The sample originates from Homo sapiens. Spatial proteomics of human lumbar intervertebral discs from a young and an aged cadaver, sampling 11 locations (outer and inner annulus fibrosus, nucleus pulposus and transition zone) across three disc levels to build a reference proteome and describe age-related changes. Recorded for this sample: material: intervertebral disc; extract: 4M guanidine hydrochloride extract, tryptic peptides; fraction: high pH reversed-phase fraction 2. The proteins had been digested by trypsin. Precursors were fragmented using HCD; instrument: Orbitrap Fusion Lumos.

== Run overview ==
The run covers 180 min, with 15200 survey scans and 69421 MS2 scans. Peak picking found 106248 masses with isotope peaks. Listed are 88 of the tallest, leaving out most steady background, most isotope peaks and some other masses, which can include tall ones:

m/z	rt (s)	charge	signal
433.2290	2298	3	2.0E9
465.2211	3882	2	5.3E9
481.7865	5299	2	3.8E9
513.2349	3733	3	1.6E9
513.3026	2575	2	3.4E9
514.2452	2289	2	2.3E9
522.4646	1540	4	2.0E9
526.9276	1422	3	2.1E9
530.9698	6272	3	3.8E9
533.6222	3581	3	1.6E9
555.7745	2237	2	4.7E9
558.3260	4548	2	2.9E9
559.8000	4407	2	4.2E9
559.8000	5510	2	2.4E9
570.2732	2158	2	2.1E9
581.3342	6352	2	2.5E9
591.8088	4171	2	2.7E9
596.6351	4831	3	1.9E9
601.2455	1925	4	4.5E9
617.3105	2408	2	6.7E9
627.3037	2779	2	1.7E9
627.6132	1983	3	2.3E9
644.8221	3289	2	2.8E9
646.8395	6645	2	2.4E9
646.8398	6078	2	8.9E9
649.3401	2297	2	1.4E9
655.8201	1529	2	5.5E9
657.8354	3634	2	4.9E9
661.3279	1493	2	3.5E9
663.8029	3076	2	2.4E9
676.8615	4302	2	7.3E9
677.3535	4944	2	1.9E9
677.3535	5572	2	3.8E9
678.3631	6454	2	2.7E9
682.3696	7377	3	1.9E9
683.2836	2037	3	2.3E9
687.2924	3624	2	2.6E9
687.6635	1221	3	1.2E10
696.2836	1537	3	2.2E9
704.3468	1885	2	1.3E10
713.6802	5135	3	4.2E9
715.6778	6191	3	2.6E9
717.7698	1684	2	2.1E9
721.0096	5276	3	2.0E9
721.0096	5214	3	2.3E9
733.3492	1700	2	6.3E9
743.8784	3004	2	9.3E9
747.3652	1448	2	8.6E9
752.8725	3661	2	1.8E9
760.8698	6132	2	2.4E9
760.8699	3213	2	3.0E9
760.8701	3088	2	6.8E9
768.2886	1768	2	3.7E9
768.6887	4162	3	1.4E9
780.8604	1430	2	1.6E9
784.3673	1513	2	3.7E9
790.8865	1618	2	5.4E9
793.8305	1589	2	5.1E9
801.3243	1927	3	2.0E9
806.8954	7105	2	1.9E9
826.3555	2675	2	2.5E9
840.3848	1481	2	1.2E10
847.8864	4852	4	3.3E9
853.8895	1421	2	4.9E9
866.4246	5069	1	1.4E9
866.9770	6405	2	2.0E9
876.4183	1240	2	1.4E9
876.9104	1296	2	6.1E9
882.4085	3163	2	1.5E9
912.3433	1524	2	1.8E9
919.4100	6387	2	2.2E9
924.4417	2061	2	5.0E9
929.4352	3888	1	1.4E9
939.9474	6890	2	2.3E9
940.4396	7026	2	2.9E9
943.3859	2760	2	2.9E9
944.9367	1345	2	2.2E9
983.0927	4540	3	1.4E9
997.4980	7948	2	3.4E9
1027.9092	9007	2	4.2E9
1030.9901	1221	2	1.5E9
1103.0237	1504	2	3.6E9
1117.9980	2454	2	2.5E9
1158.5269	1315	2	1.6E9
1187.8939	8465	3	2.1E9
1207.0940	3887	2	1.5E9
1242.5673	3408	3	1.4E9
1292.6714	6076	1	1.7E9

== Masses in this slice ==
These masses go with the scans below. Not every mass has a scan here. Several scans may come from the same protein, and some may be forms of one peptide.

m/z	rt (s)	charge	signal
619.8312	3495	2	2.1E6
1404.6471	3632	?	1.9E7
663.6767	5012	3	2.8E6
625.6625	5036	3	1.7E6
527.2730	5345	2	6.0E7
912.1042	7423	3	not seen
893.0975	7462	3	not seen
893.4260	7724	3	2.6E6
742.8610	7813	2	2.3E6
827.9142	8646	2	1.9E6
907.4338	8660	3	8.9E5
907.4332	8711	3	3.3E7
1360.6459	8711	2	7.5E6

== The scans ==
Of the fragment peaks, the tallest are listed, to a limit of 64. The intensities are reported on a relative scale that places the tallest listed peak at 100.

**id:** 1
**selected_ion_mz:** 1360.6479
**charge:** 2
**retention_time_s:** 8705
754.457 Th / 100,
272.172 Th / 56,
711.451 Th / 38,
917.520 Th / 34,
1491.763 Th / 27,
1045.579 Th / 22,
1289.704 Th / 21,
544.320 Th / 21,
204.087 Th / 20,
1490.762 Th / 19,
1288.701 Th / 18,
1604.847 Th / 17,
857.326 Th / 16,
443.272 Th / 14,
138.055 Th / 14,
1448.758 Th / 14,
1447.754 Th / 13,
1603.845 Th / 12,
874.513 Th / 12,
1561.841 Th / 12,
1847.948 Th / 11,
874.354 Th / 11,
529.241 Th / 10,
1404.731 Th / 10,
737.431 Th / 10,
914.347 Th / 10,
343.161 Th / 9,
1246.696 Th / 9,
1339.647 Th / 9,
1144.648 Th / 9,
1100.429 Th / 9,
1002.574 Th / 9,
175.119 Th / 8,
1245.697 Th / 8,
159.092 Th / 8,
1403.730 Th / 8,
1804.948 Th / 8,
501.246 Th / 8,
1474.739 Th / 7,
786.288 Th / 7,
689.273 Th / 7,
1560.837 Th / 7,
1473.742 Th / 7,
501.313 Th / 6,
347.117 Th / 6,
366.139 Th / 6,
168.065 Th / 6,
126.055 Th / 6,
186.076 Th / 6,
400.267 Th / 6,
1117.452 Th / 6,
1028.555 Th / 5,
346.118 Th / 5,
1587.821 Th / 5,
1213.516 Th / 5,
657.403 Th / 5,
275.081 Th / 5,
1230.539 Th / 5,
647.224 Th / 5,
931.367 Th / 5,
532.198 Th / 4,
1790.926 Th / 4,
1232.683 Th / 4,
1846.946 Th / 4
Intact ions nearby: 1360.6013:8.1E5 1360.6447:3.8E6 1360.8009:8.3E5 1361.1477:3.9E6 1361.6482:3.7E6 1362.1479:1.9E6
Hits:
1. GGLDWC(+57.02)NAGWLSDGSVQYPITK(+43.01)PR - 90%
From: Hyaluronan and proteoglycan link protein 1 (HAPLN1, P10915)
Peak identities: imm. W (159.09); y1 (175.12); y2 (272.17); C(+57.02)N internal (275.08); b4 (343.16); C(+57.02)NA internal (346.12); WC(+57.02) internal (347.12); y3 (443.27); a5 (501.25); b5 (529.24); WC(+57.02)NA internal (532.20); y4 (544.32); y5 (657.40); b6 (689.27); y6-NH3 (737.43); y6 (754.46); b7-NH3 (786.29); b8-NH3 (857.33); b8 (874.35); b9-NH3 (914.35); y7 (917.52); b9 (931.37); y8-NH3 (1028.56); y8 (1045.58); b10-NH3 (1100.43); b10 (1117.45); y9 (1144.65); b11-NH3 (1213.52); b11 (1230.54); y11 (1288.70); y11 M+1 (1289.70); y12 (1403.73); y12 M+1 (1404.73); y13-NH3 (1473.74); y13-NH3 M+1 (1474.74); y13 (1490.76); y13 M+1 (1491.76); y14 (1603.85); y14 M+1 (1604.85); y16 (1846.95)

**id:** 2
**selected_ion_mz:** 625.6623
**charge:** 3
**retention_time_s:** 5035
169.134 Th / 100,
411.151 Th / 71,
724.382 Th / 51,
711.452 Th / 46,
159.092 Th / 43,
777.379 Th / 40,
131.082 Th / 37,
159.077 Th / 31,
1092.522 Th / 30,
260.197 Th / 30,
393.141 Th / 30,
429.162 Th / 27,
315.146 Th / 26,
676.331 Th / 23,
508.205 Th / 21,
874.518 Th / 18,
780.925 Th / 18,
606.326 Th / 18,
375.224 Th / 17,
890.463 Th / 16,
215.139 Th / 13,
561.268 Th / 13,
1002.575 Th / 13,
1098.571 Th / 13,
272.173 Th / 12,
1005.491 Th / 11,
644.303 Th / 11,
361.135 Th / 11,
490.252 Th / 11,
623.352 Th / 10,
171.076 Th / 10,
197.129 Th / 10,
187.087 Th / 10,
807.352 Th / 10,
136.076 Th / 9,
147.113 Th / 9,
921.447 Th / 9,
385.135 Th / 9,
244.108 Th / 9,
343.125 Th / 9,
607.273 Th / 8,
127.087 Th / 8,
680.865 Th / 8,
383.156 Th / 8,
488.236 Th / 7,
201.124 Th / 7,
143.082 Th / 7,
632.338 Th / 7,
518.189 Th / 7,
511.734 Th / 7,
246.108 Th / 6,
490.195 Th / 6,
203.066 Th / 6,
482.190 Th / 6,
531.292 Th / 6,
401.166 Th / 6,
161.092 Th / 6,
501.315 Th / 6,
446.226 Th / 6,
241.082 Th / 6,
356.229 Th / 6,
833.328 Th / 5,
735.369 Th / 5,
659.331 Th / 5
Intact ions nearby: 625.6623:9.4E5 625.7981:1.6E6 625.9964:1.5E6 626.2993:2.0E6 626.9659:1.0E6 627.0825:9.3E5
Hits:
1. AGWLSDGSVQYPITKPR - 99%
From: Hyaluronan and proteoglycan link protein 1 (HAPLN1, P10915)
Peak identities: imm. Y (136.08); imm. W (159.09); y2 (272.17); b3 (315.15); y6^2+ (356.23); y4 (501.32); y11^2+ (623.35); y12^2+ (680.87); y6 (711.45); y13^2+ (724.38); y14^2+ (780.93); y7 (874.52); y8 (1002.58)

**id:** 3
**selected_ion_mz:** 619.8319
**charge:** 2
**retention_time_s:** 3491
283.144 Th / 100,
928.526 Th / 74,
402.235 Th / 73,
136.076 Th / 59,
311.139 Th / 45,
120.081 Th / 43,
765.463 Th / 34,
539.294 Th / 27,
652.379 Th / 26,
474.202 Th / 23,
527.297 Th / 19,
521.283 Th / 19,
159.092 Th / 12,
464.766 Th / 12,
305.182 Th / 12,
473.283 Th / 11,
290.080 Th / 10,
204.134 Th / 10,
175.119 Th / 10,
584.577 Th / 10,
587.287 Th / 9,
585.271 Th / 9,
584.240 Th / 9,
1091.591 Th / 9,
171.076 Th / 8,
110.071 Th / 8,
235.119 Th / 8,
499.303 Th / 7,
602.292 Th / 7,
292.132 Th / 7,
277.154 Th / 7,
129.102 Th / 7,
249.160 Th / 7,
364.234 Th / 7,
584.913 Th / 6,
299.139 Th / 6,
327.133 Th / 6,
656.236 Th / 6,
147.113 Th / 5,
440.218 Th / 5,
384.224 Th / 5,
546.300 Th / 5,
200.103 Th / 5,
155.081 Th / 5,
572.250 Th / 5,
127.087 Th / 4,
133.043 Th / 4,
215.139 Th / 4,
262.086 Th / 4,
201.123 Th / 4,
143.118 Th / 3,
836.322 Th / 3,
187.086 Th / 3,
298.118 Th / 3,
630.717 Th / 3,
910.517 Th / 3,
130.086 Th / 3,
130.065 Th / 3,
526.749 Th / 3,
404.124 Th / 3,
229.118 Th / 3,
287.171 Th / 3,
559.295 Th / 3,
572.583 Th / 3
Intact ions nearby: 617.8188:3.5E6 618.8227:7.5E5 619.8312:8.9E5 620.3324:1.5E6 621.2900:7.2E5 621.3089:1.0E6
Hits: no peptide assigned

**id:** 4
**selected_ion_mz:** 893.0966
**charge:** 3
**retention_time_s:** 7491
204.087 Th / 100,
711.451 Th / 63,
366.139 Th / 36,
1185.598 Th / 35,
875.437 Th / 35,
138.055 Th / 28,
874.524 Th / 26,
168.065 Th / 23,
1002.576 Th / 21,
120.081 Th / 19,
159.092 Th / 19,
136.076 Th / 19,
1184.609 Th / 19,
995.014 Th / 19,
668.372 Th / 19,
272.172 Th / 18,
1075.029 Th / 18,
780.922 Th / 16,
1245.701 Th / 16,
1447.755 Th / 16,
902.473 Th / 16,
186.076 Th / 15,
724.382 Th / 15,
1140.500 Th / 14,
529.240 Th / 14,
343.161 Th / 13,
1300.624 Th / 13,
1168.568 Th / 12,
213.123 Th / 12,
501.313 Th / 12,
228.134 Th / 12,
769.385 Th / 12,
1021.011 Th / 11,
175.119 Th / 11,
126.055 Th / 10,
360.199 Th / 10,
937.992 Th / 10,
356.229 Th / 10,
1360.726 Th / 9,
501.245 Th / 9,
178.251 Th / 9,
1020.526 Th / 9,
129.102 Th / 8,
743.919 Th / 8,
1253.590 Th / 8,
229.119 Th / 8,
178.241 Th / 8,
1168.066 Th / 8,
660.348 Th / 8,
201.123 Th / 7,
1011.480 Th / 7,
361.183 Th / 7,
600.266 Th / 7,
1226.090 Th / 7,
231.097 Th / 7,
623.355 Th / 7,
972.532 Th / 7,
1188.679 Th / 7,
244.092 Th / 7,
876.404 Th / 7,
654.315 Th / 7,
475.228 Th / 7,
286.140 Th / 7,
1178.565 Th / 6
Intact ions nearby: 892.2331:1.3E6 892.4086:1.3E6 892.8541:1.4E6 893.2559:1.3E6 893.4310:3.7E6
Against scan 1, the neutral mass is about 43.01 Da lighter. Shared peaks include that scan's b4, b5, y1 and y2. Moved by the same mass: scan 1's y4 to 501.31, y6 to 711.45, y7 to 874.52, y8 to 1002.58, y11 to 1245.70.
Hits:
1. GGLDWC(+57.02)NAGWLSDGSVQYPITKPR - 99%
From: Hyaluronan and proteoglycan link protein 1 (HAPLN1, P10915)
Peak identities: imm. Y (136.08); imm. W (159.09); y1 (175.12); LS internal (201.12); b3 (228.13); LD internal (229.12); y2 (272.17); GLD internal (286.14); b4 (343.16); y6^2+ (356.23); a5 (501.25); y4 (501.31); b5 (529.24); y11^2+ (623.36); y6 (711.45); y13^2+ (724.38); y14^2+ (780.92); y7 (874.52); y16^2+ (902.47); y17^2+ (937.99); y18^2+ (995.01); y8 (1002.58); y19^2+ (1075.03); y20^2+ (1168.07); y20^2+ M+1 (1168.57); y10 (1188.68); y11 (1245.70); y12 (1360.73); y13 (1447.76)

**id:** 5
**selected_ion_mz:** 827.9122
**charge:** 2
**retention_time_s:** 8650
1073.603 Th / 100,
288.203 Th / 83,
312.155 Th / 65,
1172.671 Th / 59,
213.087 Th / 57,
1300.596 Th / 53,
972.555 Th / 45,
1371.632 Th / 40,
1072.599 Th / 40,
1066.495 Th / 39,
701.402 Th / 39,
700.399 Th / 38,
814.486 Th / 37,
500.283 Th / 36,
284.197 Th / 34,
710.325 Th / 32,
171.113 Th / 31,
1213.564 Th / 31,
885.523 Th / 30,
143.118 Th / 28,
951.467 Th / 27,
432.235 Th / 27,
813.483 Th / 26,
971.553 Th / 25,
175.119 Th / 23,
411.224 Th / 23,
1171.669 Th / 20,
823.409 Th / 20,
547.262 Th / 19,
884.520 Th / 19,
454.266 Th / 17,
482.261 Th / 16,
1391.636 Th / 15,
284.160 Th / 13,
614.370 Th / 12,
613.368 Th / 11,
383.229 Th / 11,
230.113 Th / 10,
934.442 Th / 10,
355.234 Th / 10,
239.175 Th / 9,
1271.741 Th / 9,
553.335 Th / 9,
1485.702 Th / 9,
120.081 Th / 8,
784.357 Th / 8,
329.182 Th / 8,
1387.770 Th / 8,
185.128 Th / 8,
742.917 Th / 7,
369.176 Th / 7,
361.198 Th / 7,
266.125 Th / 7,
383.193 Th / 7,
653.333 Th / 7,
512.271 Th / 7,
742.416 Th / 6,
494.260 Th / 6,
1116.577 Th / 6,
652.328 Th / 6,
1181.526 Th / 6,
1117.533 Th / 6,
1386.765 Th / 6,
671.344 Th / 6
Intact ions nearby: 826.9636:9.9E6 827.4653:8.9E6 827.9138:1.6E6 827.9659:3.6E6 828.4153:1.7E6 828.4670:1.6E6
Hits:
1. AVIASFDQLYDAWR - 99%
From: Hyaluronan and proteoglycan link protein 1 (HAPLN1, P10915)
Peak identities: imm. F (120.08); a2 (143.12); b2 (171.11); y1 (175.12); b3 (284.20); b4 (355.23); y2 (361.20); y3 (432.24); y4 (547.26); y5 (710.33); y6 (823.41); y7-NH3 (934.44); y7 (951.47); y8 (1066.50); y9 (1213.56); y10 (1300.60); y11 (1371.63)

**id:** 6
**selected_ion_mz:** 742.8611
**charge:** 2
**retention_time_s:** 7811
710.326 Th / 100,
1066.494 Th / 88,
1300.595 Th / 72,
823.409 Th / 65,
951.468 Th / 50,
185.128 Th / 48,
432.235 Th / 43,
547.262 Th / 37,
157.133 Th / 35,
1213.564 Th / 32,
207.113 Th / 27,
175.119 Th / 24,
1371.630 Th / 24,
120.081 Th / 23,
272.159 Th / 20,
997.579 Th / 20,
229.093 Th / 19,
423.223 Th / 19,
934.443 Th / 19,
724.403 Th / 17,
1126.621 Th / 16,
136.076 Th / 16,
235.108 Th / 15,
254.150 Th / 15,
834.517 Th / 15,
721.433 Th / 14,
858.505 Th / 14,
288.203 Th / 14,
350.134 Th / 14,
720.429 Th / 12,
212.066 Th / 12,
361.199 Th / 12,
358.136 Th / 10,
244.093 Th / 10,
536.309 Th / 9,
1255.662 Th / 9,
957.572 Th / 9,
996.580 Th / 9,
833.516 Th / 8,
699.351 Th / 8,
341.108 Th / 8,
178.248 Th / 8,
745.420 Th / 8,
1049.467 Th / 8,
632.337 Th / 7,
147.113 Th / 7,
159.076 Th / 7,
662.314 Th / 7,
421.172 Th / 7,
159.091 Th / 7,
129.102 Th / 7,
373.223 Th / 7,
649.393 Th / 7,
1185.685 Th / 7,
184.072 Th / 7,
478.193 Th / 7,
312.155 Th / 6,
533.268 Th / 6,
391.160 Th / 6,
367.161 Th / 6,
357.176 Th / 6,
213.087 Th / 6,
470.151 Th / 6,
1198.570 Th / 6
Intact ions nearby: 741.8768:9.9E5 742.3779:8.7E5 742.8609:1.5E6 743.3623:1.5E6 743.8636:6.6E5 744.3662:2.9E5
Relative to scan 5, the neutral mass is about 170.10 Da lighter. The peaks in common include that scan's y4, y5, y6, y7, y8, y9, y10 and y11. Moved by the same mass: scan 5's b4 to 185.13 (b2 here).
Hits:
1. IASFDQLYDAWR - 99%
From: Hyaluronan and proteoglycan link protein 1 (HAPLN1, P10915)
Peak identities: imm. F (120.08); imm. Y (136.08); a2 (157.13); AS internal (159.08); imm. W (159.09); y1 (175.12); b2 (185.13); SF-CO internal (207.11); SF internal (235.11); DQ internal (244.09); b3-H2O (254.15); b3 (272.16); SFD internal (350.13); DQL internal (357.18); y2 (361.20); FDQ internal (391.16); ASFD internal (421.17); y3 (432.24); SFDQ internal (478.19); y4 (547.26); b6 (662.31); y5 (710.33); y6 (823.41); y7-NH3 (934.44); y7 (951.47); y8-NH3 (1049.47); y8 (1066.49); y9 (1213.56); y10 (1300.60); y11 (1371.63)

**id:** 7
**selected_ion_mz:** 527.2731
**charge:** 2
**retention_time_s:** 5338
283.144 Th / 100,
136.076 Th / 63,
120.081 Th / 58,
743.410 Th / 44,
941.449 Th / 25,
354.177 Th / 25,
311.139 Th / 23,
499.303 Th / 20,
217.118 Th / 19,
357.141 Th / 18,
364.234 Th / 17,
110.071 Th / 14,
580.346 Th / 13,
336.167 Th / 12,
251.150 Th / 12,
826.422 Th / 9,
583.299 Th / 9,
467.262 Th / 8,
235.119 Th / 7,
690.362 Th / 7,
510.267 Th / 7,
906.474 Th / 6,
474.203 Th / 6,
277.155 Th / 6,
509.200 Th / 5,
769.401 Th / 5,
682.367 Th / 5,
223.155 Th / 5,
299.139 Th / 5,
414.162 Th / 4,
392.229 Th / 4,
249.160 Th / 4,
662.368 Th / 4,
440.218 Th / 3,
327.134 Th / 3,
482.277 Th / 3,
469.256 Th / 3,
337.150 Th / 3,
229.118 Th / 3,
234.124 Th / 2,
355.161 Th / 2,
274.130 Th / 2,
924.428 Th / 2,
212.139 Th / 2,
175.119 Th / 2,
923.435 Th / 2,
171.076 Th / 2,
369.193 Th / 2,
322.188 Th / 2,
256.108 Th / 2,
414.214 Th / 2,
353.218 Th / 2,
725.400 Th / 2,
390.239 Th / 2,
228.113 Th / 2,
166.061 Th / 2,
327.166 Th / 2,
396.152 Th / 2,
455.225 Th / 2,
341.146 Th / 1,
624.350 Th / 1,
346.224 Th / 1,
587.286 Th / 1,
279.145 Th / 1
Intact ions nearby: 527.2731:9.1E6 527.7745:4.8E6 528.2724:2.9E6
Hits:
1. FYYLIHPT - 99%
From: Hyaluronan and proteoglycan link protein 1 (HAPLN1, P10915)
Peak identities: imm. H (110.07); imm. F (120.08); imm. Y (136.08); y2 (217.12); IH-CO internal (223.16); HP internal (235.12); YL-CO internal (249.16); IH internal (251.15); YL internal (277.16); a2 (283.14); YY-CO internal (299.14); b2 (311.14); YY internal (327.13); y3-H2O (336.17); y3 (354.18); LIH internal (364.23); YLI internal (390.24); YYL internal (440.22); y4 (467.26); b3 (474.20); y5 (580.35); b4 (587.29); y6-H2O (725.40); y6 (743.41); y7 (906.47)

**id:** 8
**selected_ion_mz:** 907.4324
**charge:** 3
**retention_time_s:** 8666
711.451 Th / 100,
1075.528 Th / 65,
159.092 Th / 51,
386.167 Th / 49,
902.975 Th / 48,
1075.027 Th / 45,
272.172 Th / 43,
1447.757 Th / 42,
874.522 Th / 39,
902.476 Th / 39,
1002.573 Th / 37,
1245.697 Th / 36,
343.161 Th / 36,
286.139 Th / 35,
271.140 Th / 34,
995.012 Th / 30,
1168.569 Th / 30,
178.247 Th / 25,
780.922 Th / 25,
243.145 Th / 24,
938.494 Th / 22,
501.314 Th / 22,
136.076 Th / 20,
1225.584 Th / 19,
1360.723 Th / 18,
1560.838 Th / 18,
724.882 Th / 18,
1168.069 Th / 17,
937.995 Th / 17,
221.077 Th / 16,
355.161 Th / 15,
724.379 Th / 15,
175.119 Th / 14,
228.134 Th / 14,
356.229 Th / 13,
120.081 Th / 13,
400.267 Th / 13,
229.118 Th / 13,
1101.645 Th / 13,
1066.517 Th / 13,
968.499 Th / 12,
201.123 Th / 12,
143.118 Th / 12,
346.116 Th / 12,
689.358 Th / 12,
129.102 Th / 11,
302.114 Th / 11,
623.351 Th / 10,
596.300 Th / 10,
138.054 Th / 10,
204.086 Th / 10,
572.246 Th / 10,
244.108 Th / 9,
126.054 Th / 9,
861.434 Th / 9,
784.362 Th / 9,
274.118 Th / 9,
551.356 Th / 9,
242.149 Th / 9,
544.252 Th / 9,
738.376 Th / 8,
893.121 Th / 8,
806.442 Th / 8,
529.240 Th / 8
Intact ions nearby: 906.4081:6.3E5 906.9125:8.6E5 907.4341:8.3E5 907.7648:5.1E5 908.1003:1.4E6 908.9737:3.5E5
Compared with scan 4, the neutral mass is about 43.01 Da heavier. Shared peaks include that scan's y13, y13^2+, y14^2+, y16^2+, y17^2+, y18^2+, y19^2+ and y20^2+. Shifted by that mass: scan 4's b3 to 271.14, b4 to 386.17, b5 to 572.25.
Hits:
1. (+43.01)-GGLDWC(+57.02)NAGWLSDGSVQYPITKPR - 80%
From: Hyaluronan and proteoglycan link protein 1 (HAPLN1, P10915), if the peptide is right
Peak identities: imm. Y (136.08); imm. W (159.09); y1 (175.12); LS internal (201.12); VQ internal (228.13); LD internal (229.12); a3 (243.15); GW internal (244.11); b3 (271.14); y2 (272.17); DW-CO internal (274.12); GLD internal (286.14); DW internal (302.11); C(+57.02)NA internal (346.12); y6^2+ (356.23); b4 (386.17); y3 (400.27); y4 (501.31); a5 (544.25); b5 (572.25); y11^2+ (623.35); y6 (711.45); y13^2+ (724.38); y13^2+ M+1 (724.88); y14^2+ (780.92); y7 (874.52); y16^2+ (902.48); y16^2+ M+1 (902.98); y17^2+ (938.00); y17^2+ M+1 (938.49); y18^2+ (995.01); y8 (1002.57); y19-NH3^2+ (1066.52); y19^2+ (1075.03); y19^2+ M+1 (1075.53); y9 (1101.65); y20^2+ (1168.07); y20^2+ M+1 (1168.57); y21^2+ (1225.58); y11 (1245.70); y12 (1360.72); y13 (1447.76); y14 (1560.84)

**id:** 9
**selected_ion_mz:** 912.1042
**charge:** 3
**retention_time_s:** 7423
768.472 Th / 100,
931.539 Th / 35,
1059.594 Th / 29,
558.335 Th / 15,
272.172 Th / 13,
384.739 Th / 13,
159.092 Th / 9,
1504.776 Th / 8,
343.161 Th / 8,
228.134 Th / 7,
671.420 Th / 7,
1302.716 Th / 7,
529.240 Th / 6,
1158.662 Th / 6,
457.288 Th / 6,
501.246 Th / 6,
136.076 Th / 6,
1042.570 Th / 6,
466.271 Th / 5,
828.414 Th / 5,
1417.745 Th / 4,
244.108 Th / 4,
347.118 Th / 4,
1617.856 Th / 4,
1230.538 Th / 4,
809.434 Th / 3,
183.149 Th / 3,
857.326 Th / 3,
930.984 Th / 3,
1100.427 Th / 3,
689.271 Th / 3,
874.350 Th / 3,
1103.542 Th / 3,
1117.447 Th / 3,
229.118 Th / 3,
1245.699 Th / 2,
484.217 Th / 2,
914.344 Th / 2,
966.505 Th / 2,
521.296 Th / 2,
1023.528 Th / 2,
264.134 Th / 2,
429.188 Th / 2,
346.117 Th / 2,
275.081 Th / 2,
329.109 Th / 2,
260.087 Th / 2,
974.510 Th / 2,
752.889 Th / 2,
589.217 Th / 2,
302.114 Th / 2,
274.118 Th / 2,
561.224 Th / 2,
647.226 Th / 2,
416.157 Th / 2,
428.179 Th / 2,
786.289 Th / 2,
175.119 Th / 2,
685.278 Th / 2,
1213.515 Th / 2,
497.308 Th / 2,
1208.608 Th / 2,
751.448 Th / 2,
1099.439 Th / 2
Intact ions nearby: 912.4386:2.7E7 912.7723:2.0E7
Compared with scan 4, this peptide measures about 57.02 Da heavier. Shared peaks include scan 4's b3, b4, b5, y1 and y2. Shifted by that mass, divided by the ion's charge: scan 4's y4 to 558.34, y6 to 768.47, y6^2+ to 384.74, y7 to 931.54, y8 to 1059.59.
Hits:
1. GGLDWC(+57.02)NAGWLSDGSVQYPITK(+57.02)PR - 90%
From: Hyaluronan and proteoglycan link protein 1 (HAPLN1, P10915)
Peak identities: imm. Y (136.08); imm. W (159.09); y1 (175.12); b3 (228.13); LD internal (229.12); GW internal (244.11); SDG internal (260.09); y2 (272.17); DW-CO internal (274.12); C(+57.02)N internal (275.08); DW internal (302.11); b4 (343.16); C(+57.02)NA internal (346.12); WC(+57.02) internal (347.12); y6^2+ (384.74); NAGW internal (429.19); y3 (457.29); y7^2+ (466.27); PITK(+57.02) internal (497.31); a5 (501.25); y8-H2O^2+ (521.30); b5 (529.24); y4 (558.34); y5 (671.42); b6 (689.27); y6-NH3 (751.45); y13^2+ (752.89); y6 (768.47); b7-NH3 (786.29); y14^2+ (809.43); b8-NH3 (857.33); b8 (874.35); b9-NH3 (914.34); y16^2+ (930.98); y7 (931.54); y17^2+ (966.51); y18^2+ (1023.53); y8-NH3 (1042.57); y8 (1059.59); b10-H2O (1099.44); b10-NH3 (1100.43); y19^2+ (1103.54); b10 (1117.45); y9 (1158.66); b11-NH3 (1213.52); b11 (1230.54); y10 (1245.70); y11 (1302.72); y12 (1417.75); y13 (1504.78); y14 (1617.86)

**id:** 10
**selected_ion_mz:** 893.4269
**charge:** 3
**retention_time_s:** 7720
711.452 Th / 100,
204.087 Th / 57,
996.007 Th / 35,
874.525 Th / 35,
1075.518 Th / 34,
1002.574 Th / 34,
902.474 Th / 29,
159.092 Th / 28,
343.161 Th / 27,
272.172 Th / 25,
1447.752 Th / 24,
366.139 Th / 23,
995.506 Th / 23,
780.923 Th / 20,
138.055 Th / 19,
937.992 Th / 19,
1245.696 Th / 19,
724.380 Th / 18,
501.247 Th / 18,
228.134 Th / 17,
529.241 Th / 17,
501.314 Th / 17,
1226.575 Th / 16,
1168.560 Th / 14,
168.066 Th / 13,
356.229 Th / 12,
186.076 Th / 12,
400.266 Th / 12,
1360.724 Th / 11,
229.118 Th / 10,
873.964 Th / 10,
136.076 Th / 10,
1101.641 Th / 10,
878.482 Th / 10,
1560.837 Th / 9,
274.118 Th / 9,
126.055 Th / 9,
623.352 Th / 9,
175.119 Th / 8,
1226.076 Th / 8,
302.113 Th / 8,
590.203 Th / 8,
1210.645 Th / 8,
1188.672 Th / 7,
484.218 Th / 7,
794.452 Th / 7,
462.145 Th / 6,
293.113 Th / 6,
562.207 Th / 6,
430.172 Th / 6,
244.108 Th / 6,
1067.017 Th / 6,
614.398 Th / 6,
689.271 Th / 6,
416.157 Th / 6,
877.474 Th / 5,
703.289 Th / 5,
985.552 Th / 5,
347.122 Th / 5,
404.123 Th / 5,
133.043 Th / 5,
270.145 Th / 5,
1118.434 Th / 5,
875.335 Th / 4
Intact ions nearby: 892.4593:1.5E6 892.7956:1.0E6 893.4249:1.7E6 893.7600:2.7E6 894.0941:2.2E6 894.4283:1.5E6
Against scan 4, the neutral mass is about 0.99 Da heavier. The peaks in common include that scan's y11, y11^2+, y12, y13, y13^2+, y14^2+, y16^2+ and y17^2+. Shifted by that mass, divided by the ion's charge: that scan's y18^2+ to 995.51, y19^2+ to 1075.52, y20^2+ to 1168.56.
Hits:
1. GGLDWC(+57.02)N(+0.98)AGWLSDGSVQYPITKPR - 99%
From: Hyaluronan and proteoglycan link protein 1 (HAPLN1, P10915)
Peak identities: imm. C(cam) (133.04); imm. Y (136.08); imm. W (159.09); y1 (175.12); b3 (228.13); LD internal (229.12); GW internal (244.11); y2 (272.17); DW-CO internal (274.12); DW internal (302.11); b4 (343.16); SDGS internal (347.12); y6^2+ (356.23); y3 (400.27); C(+57.02)N(+0.98)AG internal (404.12); N(+0.98)AGW internal (430.17); DWC(+57.02) internal (462.15); a5 (501.25); y4 (501.31); b5 (529.24); y5 (614.40); y11^2+ (623.35); b6 (689.27); y6 (711.45); y13^2+ (724.38); y14^2+ (780.92); y15^2+ (873.96); b8 (875.34); y16^2+ (902.47); y17^2+ (937.99); y8-NH3 (985.55); y18^2+ (995.51); y18^2+ M+1 (996.01); y8 (1002.57); y19-NH3^2+ (1067.02); y19^2+ (1075.52); y9 (1101.64); b10 (1118.43); y20^2+ (1168.56); y10 (1188.67); y21^2+ (1226.08); y21^2+ M+1 (1226.58); y11 (1245.70); y12 (1360.72); y13 (1447.75); y14 (1560.84)

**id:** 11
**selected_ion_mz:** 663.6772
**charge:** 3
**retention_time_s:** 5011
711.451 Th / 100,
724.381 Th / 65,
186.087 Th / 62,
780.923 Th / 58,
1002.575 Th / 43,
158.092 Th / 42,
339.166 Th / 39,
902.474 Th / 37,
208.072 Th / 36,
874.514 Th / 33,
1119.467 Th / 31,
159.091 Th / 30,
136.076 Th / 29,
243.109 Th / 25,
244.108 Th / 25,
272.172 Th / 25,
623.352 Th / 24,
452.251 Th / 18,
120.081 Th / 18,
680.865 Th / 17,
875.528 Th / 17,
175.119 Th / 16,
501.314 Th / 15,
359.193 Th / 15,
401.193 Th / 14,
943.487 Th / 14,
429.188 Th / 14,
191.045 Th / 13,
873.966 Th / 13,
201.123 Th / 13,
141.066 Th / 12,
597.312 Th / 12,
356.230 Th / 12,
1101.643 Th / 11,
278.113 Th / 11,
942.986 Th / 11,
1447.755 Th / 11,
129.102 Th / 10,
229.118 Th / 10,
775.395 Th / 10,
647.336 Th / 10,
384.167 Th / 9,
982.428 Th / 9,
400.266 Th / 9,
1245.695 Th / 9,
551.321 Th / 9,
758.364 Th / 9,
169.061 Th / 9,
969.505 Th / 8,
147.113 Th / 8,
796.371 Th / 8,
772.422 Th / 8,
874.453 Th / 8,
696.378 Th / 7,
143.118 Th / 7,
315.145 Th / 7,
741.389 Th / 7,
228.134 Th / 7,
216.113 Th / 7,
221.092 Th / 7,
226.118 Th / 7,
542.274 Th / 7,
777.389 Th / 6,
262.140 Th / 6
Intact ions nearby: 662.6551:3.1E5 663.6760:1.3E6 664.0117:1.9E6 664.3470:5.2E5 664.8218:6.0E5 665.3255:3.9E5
Relative to scan 2, the neutral mass is about 114.04 Da heavier. Recurring here: scan 2's y6, y6^2+, y7, y8, y11^2+, y12^2+, y13^2+ and y14^2+. Moved by the same mass: scan 2's b3 to 429.19 (b4 here).
Hits:
1. NAGWLSDGSVQYPITKPR - 99%
From: Hyaluronan and proteoglycan link protein 1 (HAPLN1, P10915)
Peak identities: imm. Y (136.08); a2 (158.09); imm. W (159.09); b2-NH3 (169.06); y1 (175.12); b2 (186.09); LS internal (201.12); GW-CO internal (216.11); VQ internal (228.13); b3 (243.11); GW internal (244.11); y2 (272.17); AGW internal (315.15); y6^2+ (356.23); y3 (400.27); a4 (401.19); b4 (429.19); y4 (501.31); b5 (542.27); y9^2+ (551.32); y11^2+ (623.35); y12^2+ (680.87); y6 (711.45); y13^2+ (724.38); y14^2+ (780.92); y15^2+ (873.97); y7 (874.51); y16^2+ (902.47); y8 (1002.58); y9 (1101.64); y11 (1245.70); y13 (1447.76)

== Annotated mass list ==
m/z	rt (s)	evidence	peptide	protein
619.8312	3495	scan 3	unassigned	-
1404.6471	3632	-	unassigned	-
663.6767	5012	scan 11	NAGWLSDGSVQYPITKPR	HAPLN1
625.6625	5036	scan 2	AGWLSDGSVQYPITKPR	HAPLN1
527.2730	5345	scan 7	FYYLIHPT	HAPLN1
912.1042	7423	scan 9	GGLDWC(+57.02)NAGWLSDGSVQYPITK(+57.02)PR	HAPLN1
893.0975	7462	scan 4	GGLDWC(+57.02)NAGWLSDGSVQYPITKPR	HAPLN1
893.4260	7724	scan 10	GGLDWC(+57.02)N(+0.98)AGWLSDGSVQYPITKPR	HAPLN1
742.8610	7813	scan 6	IASFDQLYDAWR	HAPLN1
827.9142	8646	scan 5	AVIASFDQLYDAWR	HAPLN1
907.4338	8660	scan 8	(+43.01)-GGLDWC(+57.02)NAGWLSDGSVQYPITKPR (uncertain)	HAPLN1, if the peptide is right
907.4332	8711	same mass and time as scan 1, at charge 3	GGLDWC(+57.02)NAGWLSDGSVQYPITK(+43.01)PR	HAPLN1
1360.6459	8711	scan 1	GGLDWC(+57.02)NAGWLSDGSVQYPITK(+43.01)PR	HAPLN1

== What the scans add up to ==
- Scans 1, 2, 4, 5, 6, 7, 9, 10 and 11: 6 peptides of Hyaluronan and proteoglycan link protein 1 (HAPLN1, P10915). These scans cover residues 186-223 and 261-268 of its 354 residues. Scan 8 may belong here too.